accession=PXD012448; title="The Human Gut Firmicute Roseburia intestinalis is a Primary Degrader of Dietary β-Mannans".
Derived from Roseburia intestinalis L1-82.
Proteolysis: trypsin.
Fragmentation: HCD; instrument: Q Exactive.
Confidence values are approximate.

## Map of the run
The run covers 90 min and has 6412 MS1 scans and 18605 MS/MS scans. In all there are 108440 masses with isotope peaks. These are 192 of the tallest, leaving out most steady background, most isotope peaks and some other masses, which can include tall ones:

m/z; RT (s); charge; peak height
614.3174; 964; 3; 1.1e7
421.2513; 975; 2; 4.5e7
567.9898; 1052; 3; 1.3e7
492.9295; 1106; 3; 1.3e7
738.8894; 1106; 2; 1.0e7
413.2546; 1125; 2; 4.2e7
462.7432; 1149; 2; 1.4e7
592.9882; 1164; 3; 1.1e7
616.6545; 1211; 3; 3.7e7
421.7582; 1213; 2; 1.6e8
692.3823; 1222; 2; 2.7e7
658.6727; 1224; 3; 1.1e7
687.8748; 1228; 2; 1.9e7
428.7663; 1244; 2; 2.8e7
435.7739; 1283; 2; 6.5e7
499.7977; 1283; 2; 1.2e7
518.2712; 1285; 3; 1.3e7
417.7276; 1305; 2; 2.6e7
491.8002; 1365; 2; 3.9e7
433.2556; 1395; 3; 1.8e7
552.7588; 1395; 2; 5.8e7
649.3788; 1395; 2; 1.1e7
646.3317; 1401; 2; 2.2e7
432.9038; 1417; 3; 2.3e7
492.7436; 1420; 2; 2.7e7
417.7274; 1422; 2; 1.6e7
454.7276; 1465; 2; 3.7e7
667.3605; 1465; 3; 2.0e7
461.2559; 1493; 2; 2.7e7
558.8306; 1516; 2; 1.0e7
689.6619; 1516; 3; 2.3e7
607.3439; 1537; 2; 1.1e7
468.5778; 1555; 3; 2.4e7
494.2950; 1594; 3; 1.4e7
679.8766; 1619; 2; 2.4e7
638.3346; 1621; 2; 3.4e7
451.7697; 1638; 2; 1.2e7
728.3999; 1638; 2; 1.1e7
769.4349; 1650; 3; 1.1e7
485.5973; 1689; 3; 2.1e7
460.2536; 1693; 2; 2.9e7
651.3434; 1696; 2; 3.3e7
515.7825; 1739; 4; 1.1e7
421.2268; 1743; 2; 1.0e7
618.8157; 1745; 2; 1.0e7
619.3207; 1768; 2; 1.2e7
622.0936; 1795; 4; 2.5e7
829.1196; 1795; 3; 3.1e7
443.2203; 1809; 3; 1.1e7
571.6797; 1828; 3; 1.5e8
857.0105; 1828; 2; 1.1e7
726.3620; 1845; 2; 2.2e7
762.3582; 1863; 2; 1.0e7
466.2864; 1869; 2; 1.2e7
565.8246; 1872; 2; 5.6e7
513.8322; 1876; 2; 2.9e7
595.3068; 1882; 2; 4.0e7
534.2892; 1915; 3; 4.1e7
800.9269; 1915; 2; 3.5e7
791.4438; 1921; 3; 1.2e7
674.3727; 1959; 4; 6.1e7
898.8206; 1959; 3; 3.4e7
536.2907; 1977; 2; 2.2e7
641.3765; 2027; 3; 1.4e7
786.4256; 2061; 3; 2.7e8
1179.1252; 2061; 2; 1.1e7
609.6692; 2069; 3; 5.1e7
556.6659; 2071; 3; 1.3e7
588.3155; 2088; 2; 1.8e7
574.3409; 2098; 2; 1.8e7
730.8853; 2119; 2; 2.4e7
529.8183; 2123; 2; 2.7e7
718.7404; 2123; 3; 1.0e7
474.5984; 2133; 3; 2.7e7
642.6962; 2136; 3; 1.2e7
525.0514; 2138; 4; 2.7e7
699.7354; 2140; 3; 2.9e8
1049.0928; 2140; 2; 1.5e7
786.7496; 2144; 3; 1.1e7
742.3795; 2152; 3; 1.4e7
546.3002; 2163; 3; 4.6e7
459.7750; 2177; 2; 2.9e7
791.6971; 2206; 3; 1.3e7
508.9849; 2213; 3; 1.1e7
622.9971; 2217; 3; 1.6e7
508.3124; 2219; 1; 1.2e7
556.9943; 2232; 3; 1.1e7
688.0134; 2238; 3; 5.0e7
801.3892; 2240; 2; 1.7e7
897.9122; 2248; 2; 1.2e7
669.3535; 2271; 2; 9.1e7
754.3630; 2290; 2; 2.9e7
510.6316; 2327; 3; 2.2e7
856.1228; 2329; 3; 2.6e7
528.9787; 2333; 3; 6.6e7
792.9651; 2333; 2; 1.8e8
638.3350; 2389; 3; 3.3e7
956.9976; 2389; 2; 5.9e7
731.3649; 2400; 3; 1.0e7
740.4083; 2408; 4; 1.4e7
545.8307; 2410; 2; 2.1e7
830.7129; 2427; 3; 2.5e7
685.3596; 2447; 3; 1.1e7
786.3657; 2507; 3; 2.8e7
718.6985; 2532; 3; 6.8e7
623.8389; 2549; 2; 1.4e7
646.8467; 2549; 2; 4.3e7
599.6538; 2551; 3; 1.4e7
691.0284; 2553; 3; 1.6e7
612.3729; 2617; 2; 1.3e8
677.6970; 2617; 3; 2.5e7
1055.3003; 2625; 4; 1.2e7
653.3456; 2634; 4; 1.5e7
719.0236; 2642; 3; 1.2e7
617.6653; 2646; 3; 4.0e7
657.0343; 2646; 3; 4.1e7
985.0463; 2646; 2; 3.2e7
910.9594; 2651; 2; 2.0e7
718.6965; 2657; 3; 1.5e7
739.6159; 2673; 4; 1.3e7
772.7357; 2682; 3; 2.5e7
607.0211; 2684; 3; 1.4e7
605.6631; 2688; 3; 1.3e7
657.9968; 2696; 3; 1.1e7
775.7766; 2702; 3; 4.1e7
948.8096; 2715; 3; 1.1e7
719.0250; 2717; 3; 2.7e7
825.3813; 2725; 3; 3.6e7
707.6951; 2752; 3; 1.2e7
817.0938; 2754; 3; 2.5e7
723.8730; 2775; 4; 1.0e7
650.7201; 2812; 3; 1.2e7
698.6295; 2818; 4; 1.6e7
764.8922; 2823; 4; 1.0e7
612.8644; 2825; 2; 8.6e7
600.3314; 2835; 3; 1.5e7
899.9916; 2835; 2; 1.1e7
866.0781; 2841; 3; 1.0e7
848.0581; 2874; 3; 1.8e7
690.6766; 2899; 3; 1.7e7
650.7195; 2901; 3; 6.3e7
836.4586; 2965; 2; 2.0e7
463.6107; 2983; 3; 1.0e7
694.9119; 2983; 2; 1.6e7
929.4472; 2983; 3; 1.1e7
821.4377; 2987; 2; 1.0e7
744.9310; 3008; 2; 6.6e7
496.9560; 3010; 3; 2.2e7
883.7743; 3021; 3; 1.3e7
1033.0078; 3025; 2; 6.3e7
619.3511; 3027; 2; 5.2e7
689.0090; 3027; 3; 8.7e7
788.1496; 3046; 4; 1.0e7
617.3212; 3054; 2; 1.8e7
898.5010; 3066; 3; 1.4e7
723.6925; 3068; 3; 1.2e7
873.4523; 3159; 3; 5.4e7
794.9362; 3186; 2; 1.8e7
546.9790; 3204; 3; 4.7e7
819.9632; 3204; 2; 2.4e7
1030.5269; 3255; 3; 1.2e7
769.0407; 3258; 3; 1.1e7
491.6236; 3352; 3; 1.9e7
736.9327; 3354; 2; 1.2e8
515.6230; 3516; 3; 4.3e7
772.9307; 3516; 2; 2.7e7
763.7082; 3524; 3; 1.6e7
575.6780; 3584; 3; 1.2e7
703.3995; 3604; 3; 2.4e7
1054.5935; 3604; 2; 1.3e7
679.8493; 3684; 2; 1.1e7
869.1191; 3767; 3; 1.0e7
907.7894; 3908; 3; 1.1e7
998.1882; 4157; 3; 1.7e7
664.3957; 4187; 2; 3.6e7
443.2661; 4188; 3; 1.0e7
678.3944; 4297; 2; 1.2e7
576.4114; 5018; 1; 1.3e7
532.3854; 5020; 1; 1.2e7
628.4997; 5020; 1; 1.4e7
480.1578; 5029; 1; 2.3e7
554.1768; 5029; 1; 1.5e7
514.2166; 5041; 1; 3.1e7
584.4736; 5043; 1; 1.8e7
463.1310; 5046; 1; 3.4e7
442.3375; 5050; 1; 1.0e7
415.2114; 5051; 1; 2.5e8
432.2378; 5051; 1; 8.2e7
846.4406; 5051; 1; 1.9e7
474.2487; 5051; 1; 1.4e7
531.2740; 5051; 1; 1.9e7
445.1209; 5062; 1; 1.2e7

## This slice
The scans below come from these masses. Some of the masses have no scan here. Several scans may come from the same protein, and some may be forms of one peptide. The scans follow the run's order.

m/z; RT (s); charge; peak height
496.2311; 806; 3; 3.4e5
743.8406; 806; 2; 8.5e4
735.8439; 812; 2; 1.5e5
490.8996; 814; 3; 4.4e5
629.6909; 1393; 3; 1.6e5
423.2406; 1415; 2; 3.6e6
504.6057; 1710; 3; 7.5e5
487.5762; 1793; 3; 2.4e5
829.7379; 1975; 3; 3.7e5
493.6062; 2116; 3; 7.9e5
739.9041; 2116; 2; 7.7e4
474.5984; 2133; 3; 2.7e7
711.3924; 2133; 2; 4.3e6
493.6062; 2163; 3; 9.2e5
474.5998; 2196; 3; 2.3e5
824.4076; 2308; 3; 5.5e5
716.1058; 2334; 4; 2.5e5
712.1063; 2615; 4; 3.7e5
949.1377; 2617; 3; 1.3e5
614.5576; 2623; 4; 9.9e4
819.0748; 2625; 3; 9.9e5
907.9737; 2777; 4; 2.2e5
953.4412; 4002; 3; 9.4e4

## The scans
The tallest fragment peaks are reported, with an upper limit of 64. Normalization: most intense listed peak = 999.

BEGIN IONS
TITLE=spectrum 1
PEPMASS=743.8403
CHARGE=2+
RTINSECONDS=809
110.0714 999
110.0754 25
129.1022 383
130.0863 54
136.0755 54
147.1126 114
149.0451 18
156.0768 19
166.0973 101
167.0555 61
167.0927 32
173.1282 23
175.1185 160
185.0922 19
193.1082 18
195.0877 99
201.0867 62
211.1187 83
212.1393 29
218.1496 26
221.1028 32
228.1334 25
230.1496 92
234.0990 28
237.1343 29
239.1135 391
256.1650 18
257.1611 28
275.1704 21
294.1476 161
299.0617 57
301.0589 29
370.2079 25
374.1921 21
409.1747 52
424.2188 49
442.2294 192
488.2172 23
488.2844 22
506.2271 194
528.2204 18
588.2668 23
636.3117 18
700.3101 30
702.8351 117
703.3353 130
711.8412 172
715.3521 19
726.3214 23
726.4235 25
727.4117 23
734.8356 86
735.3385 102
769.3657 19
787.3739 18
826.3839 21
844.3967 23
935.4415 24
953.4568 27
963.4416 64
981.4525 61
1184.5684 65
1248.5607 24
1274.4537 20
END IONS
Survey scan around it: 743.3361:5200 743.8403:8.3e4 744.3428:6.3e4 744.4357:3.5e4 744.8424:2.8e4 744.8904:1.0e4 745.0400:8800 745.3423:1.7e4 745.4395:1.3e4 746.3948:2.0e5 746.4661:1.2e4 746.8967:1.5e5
Fragment matches:
mz,ion
147.1126,y1
294.1476,y2
409.1747,y3
506.2271,y4
700.3101,y6
1248.5607,y11
239.1135,b2
787.3739,b7
844.3967,b8
981.4525,b9
129.1022,y1-H2O
130.0863,y1-NH3
230.1496,y2-CH4SO
442.2294,y4-CH4SO
488.2172,y4-H2O
636.3117,y6-CH4SO
1184.5684,y11-CH4SO
221.1028,b2-H2O
528.2204,b5-H2O
769.3657,b7-H2O
826.3839,b8-H2O
963.4416,b9-H2O
588.2668,b11-H2O++
211.1187,a2
953.4568,a9
711.8412,prec-CH4SO++
734.8356,prec-H2O++
167.0927,GH-CO internal
195.0877,GH internal
110.0714,H immonium
136.0755,Y immonium
735.3385,prec-H2O++ M+1
Match: HTGSYLQGHPDM(ox)K
Confidence: 0.99
Source protein: Transketolase 1 (tktA, C7GFA3)

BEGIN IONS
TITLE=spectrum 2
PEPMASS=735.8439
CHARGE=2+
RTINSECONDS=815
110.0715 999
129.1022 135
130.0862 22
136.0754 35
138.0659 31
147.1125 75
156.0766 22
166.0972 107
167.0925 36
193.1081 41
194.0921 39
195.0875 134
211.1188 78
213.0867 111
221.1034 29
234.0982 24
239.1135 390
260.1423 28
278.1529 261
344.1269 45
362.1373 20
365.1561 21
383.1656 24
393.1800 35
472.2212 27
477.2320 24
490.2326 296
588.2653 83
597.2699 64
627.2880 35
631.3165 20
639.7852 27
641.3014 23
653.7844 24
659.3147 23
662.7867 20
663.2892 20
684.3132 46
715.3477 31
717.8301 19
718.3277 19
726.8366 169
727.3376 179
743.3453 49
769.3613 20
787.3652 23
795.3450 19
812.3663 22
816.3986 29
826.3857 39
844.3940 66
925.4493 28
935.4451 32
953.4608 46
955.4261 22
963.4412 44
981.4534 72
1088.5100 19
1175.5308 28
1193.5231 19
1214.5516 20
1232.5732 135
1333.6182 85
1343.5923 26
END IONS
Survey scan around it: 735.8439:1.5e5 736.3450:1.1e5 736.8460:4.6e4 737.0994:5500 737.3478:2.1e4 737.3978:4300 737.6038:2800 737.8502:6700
Relative to scan 1, the neutral mass is about 15.99 Da lighter. Shared peaks include scan 1's b2, b7, b8, b9 and y1. Moved by the same mass: that scan's y2 to 278.1529, y3 to 393.1800, y4 to 490.2326, y6 to 684.3132, y11 to 1232.5732.
Fragment matches:
mz,ion
147.1125,y1
278.1529,y2
393.1800,y3
490.2326,y4
627.2880,y5
684.3132,y6
812.3663,y7
925.4493,y8
1088.5100,y9
1232.5732,y11
1333.6182,y12
239.1135,b2
383.1656,b4
659.3147,b6
787.3652,b7
844.3940,b8
981.4534,b9
1193.5231,b11
597.2699,b11++
662.7867,b12++
129.1022,y1-H2O
130.0862,y1-NH3
260.1423,y2-H2O
472.2212,y4-H2O
795.3450,y7-NH3
1214.5516,y11-H2O
221.1034,b2-H2O
365.1561,b4-H2O
641.3014,b6-H2O
769.3613,b7-H2O
826.3857,b8-H2O
963.4412,b9-H2O
588.2653,b11-H2O++
653.7844,b12-H2O++
211.1188,a2
631.3165,a6
816.3986,a8
953.4608,a9
726.8366,prec-H2O++
167.0925,GH-CO internal
195.0875,GH internal
213.0867,PD internal
344.1269,PDM internal
110.0715,H immonium
136.0754,Y immonium
663.2892,b12++ M+1
727.3376,prec-H2O++ M+1
Match: HTGSYLQGHPDMK
Confidence: 0.99
Source protein: Transketolase 1 (tktA, C7GFA3)

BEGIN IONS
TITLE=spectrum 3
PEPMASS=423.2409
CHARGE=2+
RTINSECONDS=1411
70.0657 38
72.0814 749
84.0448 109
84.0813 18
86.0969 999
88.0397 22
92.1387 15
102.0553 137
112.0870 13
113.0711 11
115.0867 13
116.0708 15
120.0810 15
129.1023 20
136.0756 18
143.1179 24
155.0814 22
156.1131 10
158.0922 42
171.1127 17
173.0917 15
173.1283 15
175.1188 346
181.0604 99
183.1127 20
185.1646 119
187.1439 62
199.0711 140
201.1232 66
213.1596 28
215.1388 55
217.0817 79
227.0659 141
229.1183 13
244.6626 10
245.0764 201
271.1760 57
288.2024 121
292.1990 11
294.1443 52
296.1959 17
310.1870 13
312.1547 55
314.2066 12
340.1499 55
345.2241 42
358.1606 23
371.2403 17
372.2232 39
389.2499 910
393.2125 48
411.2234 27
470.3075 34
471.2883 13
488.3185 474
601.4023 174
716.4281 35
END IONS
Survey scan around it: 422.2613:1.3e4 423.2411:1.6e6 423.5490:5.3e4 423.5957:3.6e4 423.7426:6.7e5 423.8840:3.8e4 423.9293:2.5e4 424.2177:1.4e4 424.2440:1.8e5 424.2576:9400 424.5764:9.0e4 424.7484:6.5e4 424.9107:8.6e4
Fragment matches:
mz,ion
175.1188,y1
288.2024,y2
389.2499,y3
488.3185,y4
244.6626,y4++
601.4023,y5
716.4281,y6
245.0764,b2
358.1606,b3
158.0922,y1-NH3
271.1760,y2-NH3
371.2403,y3-H2O
372.2232,y3-NH3
470.3075,y4-H2O
471.2883,y4-NH3
292.1990,y5-H2O++
227.0659,b2-H2O
340.1499,b3-H2O
102.0553,a1
217.0817,a2
173.1283,VT-CO internal
183.1127,VT-H2O internal
185.1646,LV-CO internal
187.1439,TL-CO internal
201.1232,VT internal
213.1596,LV internal
215.1388,TL internal
229.1183,DL internal
296.1959,LVT-H2O internal
314.2066,LVT internal
72.0814,V immonium
84.0448,E-H2O immonium
86.0969,L/I immonium
88.0397,D immonium
112.0870,R-NH3 immonium
Match: EDLVTLR
Confidence: 0.99
Source protein: Transketolase 1 (tktA, C7GFA3)

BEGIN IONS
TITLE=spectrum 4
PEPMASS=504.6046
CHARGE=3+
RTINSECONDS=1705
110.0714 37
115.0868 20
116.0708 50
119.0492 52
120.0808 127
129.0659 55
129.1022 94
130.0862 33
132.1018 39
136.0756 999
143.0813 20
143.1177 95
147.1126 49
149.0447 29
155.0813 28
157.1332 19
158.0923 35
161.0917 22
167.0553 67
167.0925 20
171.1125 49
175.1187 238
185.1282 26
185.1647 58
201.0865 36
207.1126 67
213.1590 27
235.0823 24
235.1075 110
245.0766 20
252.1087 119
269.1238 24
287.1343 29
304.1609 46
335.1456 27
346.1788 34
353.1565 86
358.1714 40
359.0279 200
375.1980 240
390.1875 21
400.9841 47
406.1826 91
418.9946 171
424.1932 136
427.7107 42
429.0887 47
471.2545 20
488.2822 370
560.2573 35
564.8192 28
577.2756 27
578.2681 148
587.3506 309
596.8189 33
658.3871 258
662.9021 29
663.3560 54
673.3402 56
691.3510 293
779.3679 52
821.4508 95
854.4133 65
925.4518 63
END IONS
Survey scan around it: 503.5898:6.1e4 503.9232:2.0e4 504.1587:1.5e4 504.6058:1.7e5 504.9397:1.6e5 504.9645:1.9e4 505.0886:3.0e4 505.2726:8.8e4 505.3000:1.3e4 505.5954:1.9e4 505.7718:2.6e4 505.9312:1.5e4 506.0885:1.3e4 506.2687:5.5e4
Fragment matches:
mz,ion
175.1187,y1
304.1609,y2
375.1980,y3
488.2822,y4
587.3506,y5
658.3871,y6
821.4508,y7
252.1087,b2
353.1565,b3
424.1932,b4
578.2681,b6
691.3510,b7
346.1788,b7++
854.4133,b8
427.7107,b8++
925.4518,b9
158.0923,y1-NH3
287.1343,y2-NH3
358.1714,y3-NH3
471.2545,y4-NH3
335.1456,b3-H2O
406.1826,b4-H2O
560.2573,b6-H2O
673.3402,b7-H2O
663.3560,a7
143.1177,GL-CO internal
155.0813,PG internal
157.1332,LA-CO internal
171.1125,GL internal
185.1282,LA internal
185.1647,VL-CO internal
201.0865,AE internal
207.1126,YA-CO internal
213.1590,VL internal
235.1075,YA internal
110.0714,H immonium
136.0756,Y immonium
Match: (cam)-GHTAPGLYAVLAER
Confidence: 0.65
Lower-ranked matches: GH(cam)TAPGLYAVLAER - 0.10
Same sequence; the site is what is uncertain.
Source protein: Transketolase 1 (tktA, C7GFA3), if the peptide is right

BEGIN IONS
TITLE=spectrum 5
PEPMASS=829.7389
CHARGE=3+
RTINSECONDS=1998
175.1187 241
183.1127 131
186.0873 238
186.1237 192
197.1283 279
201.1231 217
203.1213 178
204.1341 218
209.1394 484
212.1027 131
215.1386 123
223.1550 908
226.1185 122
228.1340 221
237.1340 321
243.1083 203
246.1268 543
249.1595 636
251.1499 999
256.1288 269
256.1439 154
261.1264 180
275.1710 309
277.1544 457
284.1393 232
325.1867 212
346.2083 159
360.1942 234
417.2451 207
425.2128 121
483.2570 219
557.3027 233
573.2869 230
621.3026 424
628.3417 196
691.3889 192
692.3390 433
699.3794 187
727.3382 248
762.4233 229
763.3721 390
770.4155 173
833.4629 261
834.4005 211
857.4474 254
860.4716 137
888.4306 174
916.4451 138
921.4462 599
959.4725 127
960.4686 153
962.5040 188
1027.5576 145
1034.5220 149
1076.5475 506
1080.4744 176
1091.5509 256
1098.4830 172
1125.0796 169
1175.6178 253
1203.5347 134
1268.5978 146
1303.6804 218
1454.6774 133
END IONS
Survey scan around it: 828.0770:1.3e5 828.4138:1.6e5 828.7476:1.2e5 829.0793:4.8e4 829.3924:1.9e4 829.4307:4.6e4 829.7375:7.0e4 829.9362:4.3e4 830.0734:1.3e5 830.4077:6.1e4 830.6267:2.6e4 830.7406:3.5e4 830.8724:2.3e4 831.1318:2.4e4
Fragment matches:
mz,ion
204.1341,y2
275.1710,y3
346.2083,y4
417.2451,y5
621.3026,y7
692.3390,y8
763.3721,y9
921.4462,y11
1034.5220,y12
1091.5509,y13
251.1499,b2
1098.4830,b11
1268.5978,b13
727.3382,b15++
186.1237,y2-H2O
557.3027,y7-CH4SO
628.3417,y8-CH4SO
699.3794,y9-CH4SO
770.4155,y10-CH4SO
857.4474,y11-CH4SO
1027.5576,y13-CH4SO
1080.4744,b11-H2O
223.1550,a2
243.1083,GQG internal
Match: HIPGIDM(ox)SSGSLGQGLSAAAGM(ox)AAAGK
Confidence: 0.99
Source protein: Transketolase 1 (tktA, C7GFA3)

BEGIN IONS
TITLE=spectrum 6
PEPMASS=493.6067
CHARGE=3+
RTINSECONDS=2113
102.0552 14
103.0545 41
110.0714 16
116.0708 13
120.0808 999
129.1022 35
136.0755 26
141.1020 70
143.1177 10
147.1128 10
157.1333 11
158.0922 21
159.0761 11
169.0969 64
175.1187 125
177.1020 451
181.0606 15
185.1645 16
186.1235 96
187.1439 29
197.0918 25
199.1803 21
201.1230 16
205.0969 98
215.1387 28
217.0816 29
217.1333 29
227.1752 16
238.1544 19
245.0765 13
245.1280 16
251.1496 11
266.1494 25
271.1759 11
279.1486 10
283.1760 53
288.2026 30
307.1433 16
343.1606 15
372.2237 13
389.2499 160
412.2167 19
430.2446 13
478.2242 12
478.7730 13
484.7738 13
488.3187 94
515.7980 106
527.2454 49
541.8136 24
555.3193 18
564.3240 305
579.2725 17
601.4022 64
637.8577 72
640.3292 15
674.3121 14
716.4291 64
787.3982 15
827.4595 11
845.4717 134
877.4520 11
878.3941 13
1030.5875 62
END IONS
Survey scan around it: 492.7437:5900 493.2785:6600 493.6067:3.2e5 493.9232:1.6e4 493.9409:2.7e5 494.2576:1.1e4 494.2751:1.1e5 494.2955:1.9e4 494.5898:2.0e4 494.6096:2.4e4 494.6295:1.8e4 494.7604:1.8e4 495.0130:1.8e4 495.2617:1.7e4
Against scan 3, this peptide measures about 633.33 Da heavier. Recurring here: scan 3's y1, y2, y3, y4, y5 and y6.
Fragment matches:
mz,ion
175.1187,y1
288.2026,y2
389.2499,y3
488.3187,y4
601.4022,y5
716.4291,y6
845.4717,y7
1030.5875,y8
515.7980,y8++
564.3240,y9++
637.8577,y10++
205.0969,b2
158.0922,y1-NH3
271.1759,y2-NH3
372.2237,y3-NH3
186.1235,y3-H2O++
827.4595,y7-H2O
555.3193,y9-H2O++
177.1020,a2
187.1439,TL-CO internal
201.1230,VT internal
215.1387,TL internal
217.0816,ED-CO internal
217.1333,FP-CO internal
245.0765,ED internal
245.1280,FP internal
283.1760,PK(cam) internal
412.2167,PK(cam)E internal
430.2446,FPK(cam) internal
527.2454,PK(cam)ED internal
640.3292,PK(cam)EDL internal
102.0552,E immonium
120.0808,F immonium
Match: GFFPK(cam)EDLVTLR
Confidence: 0.90
Source protein: Transketolase 1 (tktA, C7GFA3)

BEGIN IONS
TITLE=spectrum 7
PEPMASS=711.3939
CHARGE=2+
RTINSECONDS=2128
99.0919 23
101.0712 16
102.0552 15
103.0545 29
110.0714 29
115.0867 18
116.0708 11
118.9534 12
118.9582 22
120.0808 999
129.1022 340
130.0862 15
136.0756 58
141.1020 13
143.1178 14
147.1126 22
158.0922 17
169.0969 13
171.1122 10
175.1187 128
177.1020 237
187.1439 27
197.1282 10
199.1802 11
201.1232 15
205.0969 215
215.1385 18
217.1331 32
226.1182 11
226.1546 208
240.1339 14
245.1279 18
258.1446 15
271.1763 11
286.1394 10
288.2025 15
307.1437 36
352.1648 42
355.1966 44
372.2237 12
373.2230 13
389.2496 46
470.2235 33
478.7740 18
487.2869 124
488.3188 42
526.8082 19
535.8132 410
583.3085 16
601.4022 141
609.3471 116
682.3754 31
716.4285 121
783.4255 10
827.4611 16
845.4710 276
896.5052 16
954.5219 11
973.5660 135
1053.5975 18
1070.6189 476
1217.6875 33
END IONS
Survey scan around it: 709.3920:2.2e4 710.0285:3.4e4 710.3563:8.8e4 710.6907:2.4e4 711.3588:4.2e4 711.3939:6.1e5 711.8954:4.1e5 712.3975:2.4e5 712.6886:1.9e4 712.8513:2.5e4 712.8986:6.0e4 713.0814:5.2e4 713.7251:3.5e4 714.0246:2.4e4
Against scan 6, the neutral mass is about 57.03 Da lighter. Recurring here: scan 6's b2, y1, y2, y3, y4, y5, y6 and y7. Moved by the same mass, divided by the ion's charge: scan 6's y8 to 973.5660, y8++ to 487.2869, y9++ to 535.8132, y10++ to 609.3471.
Fragment matches:
mz,ion
175.1187,y1
288.2025,y2
389.2496,y3
488.3188,y4
601.4022,y5
716.4285,y6
845.4710,y7
973.5660,y8
487.2869,y8++
1070.6189,y9
535.8132,y9++
1217.6875,y10
609.3471,y10++
205.0969,b2
352.1648,b3
158.0922,y1-NH3
271.1763,y2-NH3
372.2237,y3-NH3
827.4611,y7-H2O
478.7740,y8-NH3++
1053.5975,y9-NH3
526.8082,y9-H2O++
177.1020,a2
187.1439,TL-CO internal
197.1282,TL-H2O internal
201.1232,VT internal
215.1385,TL internal
217.1331,FP-CO internal
226.1546,PK internal
240.1339,KE-H2O internal
245.1279,FP internal
258.1446,KE internal
355.1966,PKE internal
373.2230,FPK internal
470.2235,PKED internal
583.3085,PKEDL internal
682.3754,PKEDLV internal
102.0552,E immonium
120.0808,F immonium
Match: GFFPKEDLVTLR
Confidence: 0.99
Source protein: Transketolase 1 (tktA, C7GFA3)

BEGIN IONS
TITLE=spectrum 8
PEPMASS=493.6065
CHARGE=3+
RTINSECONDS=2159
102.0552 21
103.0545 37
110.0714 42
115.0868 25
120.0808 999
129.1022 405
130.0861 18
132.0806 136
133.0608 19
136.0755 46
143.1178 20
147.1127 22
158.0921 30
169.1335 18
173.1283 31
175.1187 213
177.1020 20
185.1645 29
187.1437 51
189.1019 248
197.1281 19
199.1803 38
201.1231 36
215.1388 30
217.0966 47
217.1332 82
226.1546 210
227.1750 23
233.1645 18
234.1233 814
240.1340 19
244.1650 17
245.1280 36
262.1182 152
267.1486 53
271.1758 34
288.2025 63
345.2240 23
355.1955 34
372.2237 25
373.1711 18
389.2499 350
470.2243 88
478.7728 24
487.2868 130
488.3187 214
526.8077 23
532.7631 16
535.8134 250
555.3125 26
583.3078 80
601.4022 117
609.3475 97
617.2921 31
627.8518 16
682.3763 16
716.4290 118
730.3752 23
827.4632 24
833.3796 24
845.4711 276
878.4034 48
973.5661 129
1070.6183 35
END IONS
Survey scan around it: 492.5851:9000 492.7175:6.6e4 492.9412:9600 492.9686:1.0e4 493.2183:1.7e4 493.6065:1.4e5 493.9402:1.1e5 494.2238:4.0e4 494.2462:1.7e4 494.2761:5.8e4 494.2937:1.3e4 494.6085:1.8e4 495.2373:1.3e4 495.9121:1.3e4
The same precursor as scan 6. A modification may sit on another residue here, which would move the fragments between the two sites. Shared peaks include that scan's y1, y2, y3, y4, y5, y6 and y7.
Fragment matches:
mz,ion
175.1187,y1
288.2025,y2
389.2499,y3
488.3187,y4
601.4022,y5
716.4290,y6
845.4711,y7
973.5661,y8
487.2868,y8++
1070.6183,y9
535.8134,y9++
609.3475,y10++
262.1182,b2
878.4034,b7
158.0921,y1-NH3
271.1758,y2-NH3
372.2237,y3-NH3
827.4632,y7-H2O
478.7728,y8-NH3++
526.8077,y9-H2O++
234.1233,a2
173.1283,VT-CO internal
187.1437,TL-CO internal
197.1281,TL-H2O internal
201.1231,VT internal
215.1388,TL internal
217.1332,FP-CO internal
226.1546,PK internal
245.1280,FP internal
355.1955,PKE internal
373.1711,KED internal
470.2243,PKED internal
583.3078,PKEDL internal
682.3763,PKEDLV internal
102.0552,E immonium
120.0808,F immonium
Match: (cam)-GFFPKEDLVTLR
Confidence: 0.70
Source protein: Transketolase 1 (tktA, C7GFA3), if the peptide is right

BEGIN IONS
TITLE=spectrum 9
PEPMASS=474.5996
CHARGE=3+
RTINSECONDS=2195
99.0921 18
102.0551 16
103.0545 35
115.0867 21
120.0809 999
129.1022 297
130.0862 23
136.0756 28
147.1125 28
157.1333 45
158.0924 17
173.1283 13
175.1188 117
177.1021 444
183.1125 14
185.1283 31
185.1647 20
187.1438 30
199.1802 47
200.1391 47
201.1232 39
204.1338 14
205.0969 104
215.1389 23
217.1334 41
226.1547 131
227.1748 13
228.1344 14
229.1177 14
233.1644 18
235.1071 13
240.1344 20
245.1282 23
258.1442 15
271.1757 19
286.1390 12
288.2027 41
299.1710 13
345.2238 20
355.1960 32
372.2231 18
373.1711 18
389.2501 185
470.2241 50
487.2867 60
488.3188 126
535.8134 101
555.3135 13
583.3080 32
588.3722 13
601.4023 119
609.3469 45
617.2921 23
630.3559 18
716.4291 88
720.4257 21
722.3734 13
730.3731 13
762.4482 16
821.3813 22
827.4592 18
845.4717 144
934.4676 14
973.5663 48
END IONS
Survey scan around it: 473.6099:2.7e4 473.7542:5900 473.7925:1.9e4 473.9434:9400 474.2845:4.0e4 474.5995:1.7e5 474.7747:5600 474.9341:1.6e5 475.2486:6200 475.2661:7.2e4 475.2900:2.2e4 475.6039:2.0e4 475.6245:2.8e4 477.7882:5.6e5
Same neutral mass as scan 7, in a different charge state. Shared peaks include that scan's y4, y5, y6, y7, y8, y8++, y9++ and y10++.
Fragment matches:
mz,ion
175.1188,y1
288.2027,y2
389.2501,y3
488.3188,y4
601.4023,y5
716.4291,y6
845.4717,y7
973.5663,y8
487.2867,y8++
535.8134,y9++
609.3469,y10++
205.0969,b2
821.3813,b7
934.4676,b8
158.0924,y1-NH3
271.1757,y2-NH3
372.2231,y3-NH3
827.4592,y7-H2O
177.1021,a2
173.1283,VT-CO internal
183.1125,VT-H2O internal
187.1438,TL-CO internal
201.1232,VT internal
215.1389,TL internal
217.1334,FP-CO internal
226.1547,PK internal
229.1177,DL internal
240.1344,KE-H2O internal
245.1282,FP internal
258.1442,KE internal
355.1960,PKE internal
373.1711,KED internal
470.2241,PKED internal
583.3080,PKEDL internal
102.0551,E immonium
120.0809,F immonium
Match: GFFPKEDLVTLR
Confidence: 0.99
Source protein: Transketolase 1 (tktA, C7GFA3)

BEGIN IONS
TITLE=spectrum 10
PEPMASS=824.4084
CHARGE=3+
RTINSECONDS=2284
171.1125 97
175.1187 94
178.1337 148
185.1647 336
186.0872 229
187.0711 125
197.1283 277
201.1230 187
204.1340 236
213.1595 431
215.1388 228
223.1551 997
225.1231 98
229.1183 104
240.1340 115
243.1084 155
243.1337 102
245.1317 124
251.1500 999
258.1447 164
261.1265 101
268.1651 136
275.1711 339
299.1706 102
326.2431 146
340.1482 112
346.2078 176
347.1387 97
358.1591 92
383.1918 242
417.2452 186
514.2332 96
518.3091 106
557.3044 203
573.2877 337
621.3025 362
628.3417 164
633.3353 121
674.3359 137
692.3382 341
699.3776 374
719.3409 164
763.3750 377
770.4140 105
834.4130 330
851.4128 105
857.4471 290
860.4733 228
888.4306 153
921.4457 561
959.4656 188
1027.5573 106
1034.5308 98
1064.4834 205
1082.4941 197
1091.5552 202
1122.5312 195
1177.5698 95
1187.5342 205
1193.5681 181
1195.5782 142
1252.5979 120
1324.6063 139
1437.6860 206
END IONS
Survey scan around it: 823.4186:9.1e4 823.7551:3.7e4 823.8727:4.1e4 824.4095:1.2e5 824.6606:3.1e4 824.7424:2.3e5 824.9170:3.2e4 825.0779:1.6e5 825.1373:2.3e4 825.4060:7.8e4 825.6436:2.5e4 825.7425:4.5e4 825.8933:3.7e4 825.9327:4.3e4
Against scan 5, this peptide measures about 15.99 Da lighter. Recurring here: that scan's y4, y5, y7, y8, y9, y11, y12 and y13. Shifted by that mass, divided by the ion's charge: scan 5's b11 to 1082.4941, b13 to 1252.5979, b15++ to 719.3409.
Fragment matches:
mz,ion
204.1340,y2
275.1711,y3
346.2078,y4
417.2452,y5
621.3025,y7
692.3382,y8
763.3750,y9
834.4130,y10
921.4457,y11
1034.5308,y12
1091.5552,y13
251.1500,b2
518.3091,b5
633.3353,b6
851.4128,b8
1082.4941,b11
1195.5782,b12
1252.5979,b13
1437.6860,b15
719.3409,b15++
258.1447,y3-NH3
557.3044,y7-CH4SO
628.3417,y8-CH4SO
699.3776,y9-CH4SO
770.4140,y10-CH4SO
857.4471,y11-CH4SO
1027.5573,y13-CH4SO
1064.4834,b11-H2O
1177.5698,b12-H2O
223.1551,a2
171.1125,GI internal
186.0872,GQ internal
201.1230,SL internal
229.1183,ID internal
243.1084,GQG internal
268.1651,IPG internal
299.1706,LGQ internal
347.1387,AAGM(ox) internal
383.1918,PGID internal
514.2332,PGIDM internal
Match: HIPGIDMSSGSLGQGLSAAAGM(ox)AAAGK
Confidence: 0.99
Source protein: Transketolase 1 (tktA, C7GFA3)

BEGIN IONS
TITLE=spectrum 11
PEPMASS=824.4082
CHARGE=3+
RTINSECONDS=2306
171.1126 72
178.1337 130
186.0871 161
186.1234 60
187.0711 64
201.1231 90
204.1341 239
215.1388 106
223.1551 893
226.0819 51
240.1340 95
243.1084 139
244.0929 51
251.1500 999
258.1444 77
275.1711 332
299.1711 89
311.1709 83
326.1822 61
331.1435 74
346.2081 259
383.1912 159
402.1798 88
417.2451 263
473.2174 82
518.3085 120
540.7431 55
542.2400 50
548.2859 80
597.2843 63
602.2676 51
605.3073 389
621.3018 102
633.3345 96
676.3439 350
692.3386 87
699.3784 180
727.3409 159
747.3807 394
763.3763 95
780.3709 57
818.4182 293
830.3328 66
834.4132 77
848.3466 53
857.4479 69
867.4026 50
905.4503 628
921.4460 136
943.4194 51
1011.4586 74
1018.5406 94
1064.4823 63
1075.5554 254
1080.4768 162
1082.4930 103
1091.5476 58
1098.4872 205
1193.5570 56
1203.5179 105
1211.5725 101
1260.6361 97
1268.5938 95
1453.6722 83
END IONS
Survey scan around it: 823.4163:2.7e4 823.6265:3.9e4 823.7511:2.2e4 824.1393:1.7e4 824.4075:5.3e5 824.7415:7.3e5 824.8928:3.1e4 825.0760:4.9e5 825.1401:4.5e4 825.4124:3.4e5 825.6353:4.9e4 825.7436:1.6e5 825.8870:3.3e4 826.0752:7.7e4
The same precursor as scan 10 and at about the same time. A modification may sit on another residue here, which would move the fragments between the two sites. The peaks in common include scan 10's b2, b5, b6, y2, y3, y4 and y5.
Fragment matches:
mz,ion
204.1341,y2
275.1711,y3
346.2081,y4
417.2451,y5
548.2859,y6
605.3073,y7
676.3439,y8
747.3807,y9
818.4182,y10
905.4503,y11
1018.5406,y12
1075.5554,y13
1260.6361,y15
251.1500,b2
518.3085,b5
633.3345,b6
780.3709,b7
867.4026,b8
1011.4586,b10
1098.4872,b11
1211.5725,b12
1268.5938,b13
1453.6722,b15
727.3409,b15++
186.1234,y2-H2O
258.1444,y3-NH3
1080.4768,b11-H2O
540.7431,b11-H2O++
1193.5570,b12-H2O
597.2843,b12-H2O++
223.1551,a2
171.1126,GI internal
186.0871,GQ internal
201.1231,SL internal
243.1084,GQG internal
299.1711,LGQ internal
331.1435,AAGM internal
383.1912,PGID internal
Match: HIPGIDM(ox)SSGSLGQGLSAAAGMAAAGK
Confidence: 0.99
Source protein: Transketolase 1 (tktA, C7GFA3)

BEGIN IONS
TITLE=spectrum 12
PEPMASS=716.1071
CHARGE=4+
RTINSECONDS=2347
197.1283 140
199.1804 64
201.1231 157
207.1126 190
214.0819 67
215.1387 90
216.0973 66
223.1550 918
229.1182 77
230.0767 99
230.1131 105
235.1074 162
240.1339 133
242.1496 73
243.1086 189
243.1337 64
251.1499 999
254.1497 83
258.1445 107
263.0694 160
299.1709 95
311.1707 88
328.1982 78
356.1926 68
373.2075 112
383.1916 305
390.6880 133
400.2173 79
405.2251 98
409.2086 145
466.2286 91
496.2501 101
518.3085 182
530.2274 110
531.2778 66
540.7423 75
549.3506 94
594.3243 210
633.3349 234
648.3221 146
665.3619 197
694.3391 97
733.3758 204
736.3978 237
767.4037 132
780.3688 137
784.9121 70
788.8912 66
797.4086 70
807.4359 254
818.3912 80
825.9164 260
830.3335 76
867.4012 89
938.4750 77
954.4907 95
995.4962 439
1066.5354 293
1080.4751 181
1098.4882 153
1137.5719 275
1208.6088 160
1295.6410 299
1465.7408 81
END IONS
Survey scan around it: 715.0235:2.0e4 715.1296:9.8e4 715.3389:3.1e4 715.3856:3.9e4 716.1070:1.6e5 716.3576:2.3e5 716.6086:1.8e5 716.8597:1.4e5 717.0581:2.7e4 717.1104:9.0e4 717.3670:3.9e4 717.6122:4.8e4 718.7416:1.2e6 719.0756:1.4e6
Against scan 5, the neutral mass is about 374.20 Da heavier. Shared peaks include that scan's b2 and b11. Shifted by that mass: scan 5's y7 to 995.4962 (y10 here), y8 to 1066.5354 (y11 here), y9 to 1137.5719 (y12 here), y11 to 1295.6410 (y14 here), y13 to 1465.7408 (y16 here).
Fragment matches:
mz,ion
409.2086,y3
594.3243,y5
665.3619,y6
736.3978,y7
807.4359,y8
938.4750,y9
995.4962,y10
1066.5354,y11
1137.5719,y12
1208.6088,y13
1295.6410,y14
648.3221,y14++
1465.7408,y16
733.3758,y16++
797.4086,y17++
825.9164,y18++
954.4907,y21++
251.1499,b2
405.2251,b4
518.3085,b5
633.3349,b6
780.3688,b7
390.6880,b7++
867.4012,b8
1098.4882,b11
788.8912,y17-NH3++
1080.4751,b11-H2O
540.7423,b11-H2O++
223.1550,a2
201.1231,SL internal
229.1182,ID internal
230.1131,SAA internal
240.1339,GSL-H2O internal
243.1086,GQG internal
258.1445,GSL internal
263.0694,DM(ox) internal
299.1709,LGQ internal
328.1982,AAGK internal
356.1926,LGQG internal
383.1916,PGID internal
530.2274,PGIDM(ox) internal
Match: HIPGIDM(ox)SSGSLGQGLSAAAGMAAAGKFDK
Confidence: 0.99
Source protein: Transketolase 1 (tktA, C7GFA3)

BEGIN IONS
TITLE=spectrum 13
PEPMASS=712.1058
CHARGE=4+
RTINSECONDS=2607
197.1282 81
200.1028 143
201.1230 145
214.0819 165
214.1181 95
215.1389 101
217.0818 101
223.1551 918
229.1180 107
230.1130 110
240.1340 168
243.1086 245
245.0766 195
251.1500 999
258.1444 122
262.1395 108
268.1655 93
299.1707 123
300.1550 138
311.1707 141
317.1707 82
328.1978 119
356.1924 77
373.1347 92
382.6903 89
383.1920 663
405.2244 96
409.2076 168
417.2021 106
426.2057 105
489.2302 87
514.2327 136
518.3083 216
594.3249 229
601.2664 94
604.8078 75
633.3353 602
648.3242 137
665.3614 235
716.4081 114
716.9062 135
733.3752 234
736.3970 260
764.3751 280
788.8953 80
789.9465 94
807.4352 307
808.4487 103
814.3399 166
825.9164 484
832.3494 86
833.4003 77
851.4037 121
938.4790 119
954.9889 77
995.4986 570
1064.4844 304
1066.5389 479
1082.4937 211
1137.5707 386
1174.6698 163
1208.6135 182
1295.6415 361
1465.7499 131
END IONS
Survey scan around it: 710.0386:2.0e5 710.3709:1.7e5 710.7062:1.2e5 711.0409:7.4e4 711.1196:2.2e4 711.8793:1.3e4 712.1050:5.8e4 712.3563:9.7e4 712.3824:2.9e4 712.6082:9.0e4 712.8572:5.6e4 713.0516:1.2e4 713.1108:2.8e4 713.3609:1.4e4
Relative to scan 12, the neutral mass is about 16.01 Da lighter. The peaks in common include that scan's y11, y12, y13, y14, y14++, y16, y16++ and y18++. Shifted by that mass, divided by the ion's charge: scan 12's b7 to 764.3751, b7++ to 382.6903, b8 to 851.4037, b11 to 1082.4937.
Fragment matches:
mz,ion
262.1395,y2
409.2076,y3
594.3249,y5
665.3614,y6
736.3970,y7
807.4352,y8
938.4790,y9
995.4986,y10
1066.5389,y11
1137.5707,y12
1208.6135,y13
604.8078,y13++
1295.6415,y14
648.3242,y14++
1465.7499,y16
733.3752,y16++
825.9164,y18++
833.4003,y27+++
251.1500,b2
405.2244,b4
518.3083,b5
633.3353,b6
317.1707,b6++
764.3751,b7
382.6903,b7++
851.4037,b8
426.2057,b8++
1082.4937,b11
788.8953,y17-NH3++
417.2021,b8-H2O++
489.2302,b10-H2O++
1064.4844,b11-H2O
223.1551,a2
200.1028,AAG internal
201.1230,SL internal
214.1181,AAA internal
229.1180,ID internal
230.1130,SAA internal
240.1340,GSL-H2O internal
243.1086,GQG internal
258.1444,GSL internal
268.1655,IPG internal
299.1707,LGQ internal
328.1978,AAGK internal
356.1924,LGQG internal
383.1920,PGID internal
514.2327,PGIDM internal
601.2664,PGIDMS internal
Match: HIPGIDMSSGSLGQGLSAAAGMAAAGKFDK
Confidence: 0.99
Source protein: Transketolase 1 (tktA, C7GFA3)

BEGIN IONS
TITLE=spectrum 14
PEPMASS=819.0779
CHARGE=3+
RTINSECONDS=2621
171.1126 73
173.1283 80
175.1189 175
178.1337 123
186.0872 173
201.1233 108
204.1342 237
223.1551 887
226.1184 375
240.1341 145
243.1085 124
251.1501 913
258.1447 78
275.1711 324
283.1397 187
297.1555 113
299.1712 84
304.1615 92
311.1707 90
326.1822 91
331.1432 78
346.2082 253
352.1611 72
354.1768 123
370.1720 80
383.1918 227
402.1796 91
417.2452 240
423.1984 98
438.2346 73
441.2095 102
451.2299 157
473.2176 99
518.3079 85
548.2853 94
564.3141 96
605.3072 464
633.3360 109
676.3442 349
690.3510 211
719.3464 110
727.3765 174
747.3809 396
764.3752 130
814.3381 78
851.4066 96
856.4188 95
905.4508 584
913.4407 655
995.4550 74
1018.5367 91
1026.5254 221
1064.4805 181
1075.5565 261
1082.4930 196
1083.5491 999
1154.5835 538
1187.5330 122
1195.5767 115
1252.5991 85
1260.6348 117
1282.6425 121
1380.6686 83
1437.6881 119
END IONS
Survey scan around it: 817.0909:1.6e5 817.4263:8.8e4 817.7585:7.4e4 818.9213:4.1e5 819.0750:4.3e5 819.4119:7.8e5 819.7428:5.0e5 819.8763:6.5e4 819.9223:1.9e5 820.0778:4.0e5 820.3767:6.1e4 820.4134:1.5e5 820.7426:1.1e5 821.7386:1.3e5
Compared with scan 11, this peptide measures about 15.99 Da lighter. The peaks in common include that scan's y6, y7, y8, y9, y11, y12, y13 and y15. Shifted by that mass: that scan's b7 to 764.3752, b8 to 851.4066, b10 to 995.4550, b11 to 1082.4930, b12 to 1195.5767.
Fragment matches:
mz,ion
204.1342,y2
275.1711,y3
346.2082,y4
417.2452,y5
548.2853,y6
605.3072,y7
676.3442,y8
747.3809,y9
905.4508,y11
1018.5367,y12
1075.5565,y13
1260.6348,y15
251.1501,b2
518.3079,b5
633.3360,b6
764.3752,b7
851.4066,b8
995.4550,b10
1082.4930,b11
1195.5767,b12
1252.5991,b13
1380.6686,b14
1437.6881,b15
719.3464,b15++
258.1447,y3-NH3
1064.4805,b11-H2O
223.1551,a2
171.1126,GI internal
173.1283,SL-CO internal
186.0872,GQ internal
201.1233,SL internal
243.1085,GQG internal
299.1712,LGQ internal
331.1432,AAGM internal
383.1918,PGID internal
Match: HIPGIDMSSGSLGQGLSAAAGMAAAGK
Confidence: 0.99
Source protein: Transketolase 1 (tktA, C7GFA3)

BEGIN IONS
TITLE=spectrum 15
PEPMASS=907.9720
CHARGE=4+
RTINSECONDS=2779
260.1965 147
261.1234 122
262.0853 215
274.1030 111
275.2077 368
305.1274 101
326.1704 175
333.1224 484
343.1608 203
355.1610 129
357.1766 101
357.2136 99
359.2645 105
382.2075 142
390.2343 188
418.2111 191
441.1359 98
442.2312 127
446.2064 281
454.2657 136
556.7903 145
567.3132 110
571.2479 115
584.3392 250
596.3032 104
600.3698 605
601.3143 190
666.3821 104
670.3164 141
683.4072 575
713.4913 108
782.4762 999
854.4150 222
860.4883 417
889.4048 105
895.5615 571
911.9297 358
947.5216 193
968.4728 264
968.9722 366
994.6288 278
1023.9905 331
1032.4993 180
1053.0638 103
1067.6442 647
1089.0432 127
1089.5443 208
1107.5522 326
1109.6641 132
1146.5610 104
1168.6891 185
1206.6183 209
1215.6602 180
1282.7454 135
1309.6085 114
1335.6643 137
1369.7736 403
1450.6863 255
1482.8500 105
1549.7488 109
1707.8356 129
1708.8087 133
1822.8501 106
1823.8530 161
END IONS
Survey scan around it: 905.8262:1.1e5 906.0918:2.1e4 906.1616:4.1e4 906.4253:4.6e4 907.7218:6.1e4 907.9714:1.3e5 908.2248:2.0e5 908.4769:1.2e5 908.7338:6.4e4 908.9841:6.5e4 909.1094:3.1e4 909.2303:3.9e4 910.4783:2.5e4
Fragment matches:
mz,ion
275.2077,y2
390.2343,y3
600.3698,y5
860.4883,y7
947.5216,y8
1107.5522,y9
1206.6183,y10
1335.6643,y11
1450.6863,y12
1549.7488,y13
1707.8356,y15
854.4150,y15++
1822.8501,y16
911.9297,y16++
968.4728,y17++
1032.4993,y18++
1089.0432,y19++
357.2136,b3
584.3392,b5
683.4072,b6
782.4762,b7
895.5615,b8
994.6288,b9
1109.6641,b10
1089.5443,y9-H2O
1023.9905,y18-NH3++
567.3132,b5-NH3
666.3821,b6-NH3
261.1234,PY internal
274.1030,DGT internal
326.1704,PID internal
343.1608,LDN internal
357.1766,QID internal
442.2312,DNLV internal
454.2657,PIDK internal
968.9722,y17++ M+1
1823.8530,y16 M+1
Match: KLDNLVVIVDNNNLQIDGTVDEVC(cam)SPYPIDKK with an M+1 precursor
Confidence: 0.45
Lower-ranked matches: KLDNLVVIVDNNN(deam)LQIDGTVDEVC(cam)SPYPIDKK - 0.40; KLDNLVVIVDNN(deam)NLQIDGTVDEVC(cam)SPYPIDKK - 0.10; KLDNLVVIVDN(deam)NNLQIDGTVDEVC(cam)SPYPIDKK - 0.05
Deamidation and a 13C precursor both add about 1 Da.
Source protein: Transketolase 1 (tktA, C7GFA3)

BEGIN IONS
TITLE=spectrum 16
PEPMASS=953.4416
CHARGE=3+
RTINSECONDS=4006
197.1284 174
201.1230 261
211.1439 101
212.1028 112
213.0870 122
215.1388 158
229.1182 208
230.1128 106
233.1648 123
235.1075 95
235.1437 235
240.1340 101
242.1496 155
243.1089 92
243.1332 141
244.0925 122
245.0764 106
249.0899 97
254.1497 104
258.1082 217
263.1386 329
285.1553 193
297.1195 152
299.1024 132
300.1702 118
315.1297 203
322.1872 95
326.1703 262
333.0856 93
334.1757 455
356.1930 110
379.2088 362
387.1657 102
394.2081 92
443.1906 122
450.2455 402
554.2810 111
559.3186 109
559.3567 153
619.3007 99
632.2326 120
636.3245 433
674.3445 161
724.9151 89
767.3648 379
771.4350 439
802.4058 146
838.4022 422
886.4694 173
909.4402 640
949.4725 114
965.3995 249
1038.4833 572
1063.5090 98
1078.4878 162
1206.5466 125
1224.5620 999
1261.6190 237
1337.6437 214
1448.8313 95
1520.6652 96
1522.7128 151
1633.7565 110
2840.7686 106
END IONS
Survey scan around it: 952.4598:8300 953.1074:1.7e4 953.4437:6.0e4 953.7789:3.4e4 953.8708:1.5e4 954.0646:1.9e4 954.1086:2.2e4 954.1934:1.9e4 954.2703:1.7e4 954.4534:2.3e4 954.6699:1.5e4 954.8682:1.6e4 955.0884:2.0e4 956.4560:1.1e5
Fragment matches:
mz,ion
322.1872,y2
379.2088,y3
450.2455,y4
636.3245,y5
767.3648,y6
838.4022,y7
909.4402,y8
1038.4833,y9
1224.5620,y10
1337.6437,y11
1522.7128,y13
263.1386,b2
334.1757,b3
965.3995,b9
1078.4878,b10
1206.5466,b11
1520.6652,b14
1633.7565,b15
619.3007,y5-NH3
235.1437,a2
215.1388,EI-CO internal
230.1128,QE-CO internal
235.1075,YA internal
242.1496,IQ internal
243.1332,EI internal
258.1082,QE internal
297.1195,QEG-H2O internal
300.1702,IW internal
315.1297,QEG internal
333.0856,C(cam)GD internal
387.1657,WEA internal
443.1906,QEGQ internal
Match: VYALC(cam)GDGEIQEGQIWEAAMWAGFR with an M+1 precursor
Confidence: 0.99
Source protein: Transketolase 1 (tktA, C7GFA3)

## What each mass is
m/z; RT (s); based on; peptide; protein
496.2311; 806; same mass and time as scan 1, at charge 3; HTGSYLQGHPDM(ox)K; tktA
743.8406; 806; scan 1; HTGSYLQGHPDM(ox)K; tktA
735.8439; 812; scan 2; HTGSYLQGHPDMK; tktA
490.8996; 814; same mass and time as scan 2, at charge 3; HTGSYLQGHPDMK; tktA
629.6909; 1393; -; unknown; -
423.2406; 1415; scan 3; EDLVTLR; tktA
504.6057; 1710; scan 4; (cam)-GHTAPGLYAVLAER (uncertain); tktA, if the peptide is right
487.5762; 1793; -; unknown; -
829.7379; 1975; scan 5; HIPGIDM(ox)SSGSLGQGLSAAAGM(ox)AAAGK; tktA
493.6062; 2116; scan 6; GFFPK(cam)EDLVTLR; tktA
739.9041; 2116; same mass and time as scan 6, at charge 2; GFFPK(cam)EDLVTLR; tktA
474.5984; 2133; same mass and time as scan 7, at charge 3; GFFPKEDLVTLR; tktA
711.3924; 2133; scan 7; GFFPKEDLVTLR; tktA
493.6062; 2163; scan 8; (cam)-GFFPKEDLVTLR (uncertain); tktA, if the peptide is right
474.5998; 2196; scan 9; GFFPKEDLVTLR; tktA
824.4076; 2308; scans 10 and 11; HIPGIDM(ox)SSGSLGQGLSAAAGMAAAGK; tktA
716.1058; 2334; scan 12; HIPGIDM(ox)SSGSLGQGLSAAAGMAAAGKFDK; tktA
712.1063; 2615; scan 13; HIPGIDMSSGSLGQGLSAAAGMAAAGKFDK; tktA
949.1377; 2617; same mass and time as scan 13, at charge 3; HIPGIDMSSGSLGQGLSAAAGMAAAGKFDK; tktA
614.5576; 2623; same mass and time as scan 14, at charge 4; HIPGIDMSSGSLGQGLSAAAGMAAAGK; tktA
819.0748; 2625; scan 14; HIPGIDMSSGSLGQGLSAAAGMAAAGK; tktA
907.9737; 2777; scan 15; KLDNLVVIVDNNNLQIDGTVDEVC(cam)SPYPIDKK with an M+1 precursor (uncertain); tktA
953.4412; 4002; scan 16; VYALC(cam)GDGEIQEGQIWEAAMWAGFR with an M+1 precursor; tktA

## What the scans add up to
- Scans 1, 2, 3, 5, 6, 7, 9, 10, 11, 12, 13, 14, 15 and 16: 7 peptides of Transketolase 1 (tktA, C7GFA3). These scans cover residues 81-135 and 140-196 of its 278 residues. Scans 4 and 8 may belong here too.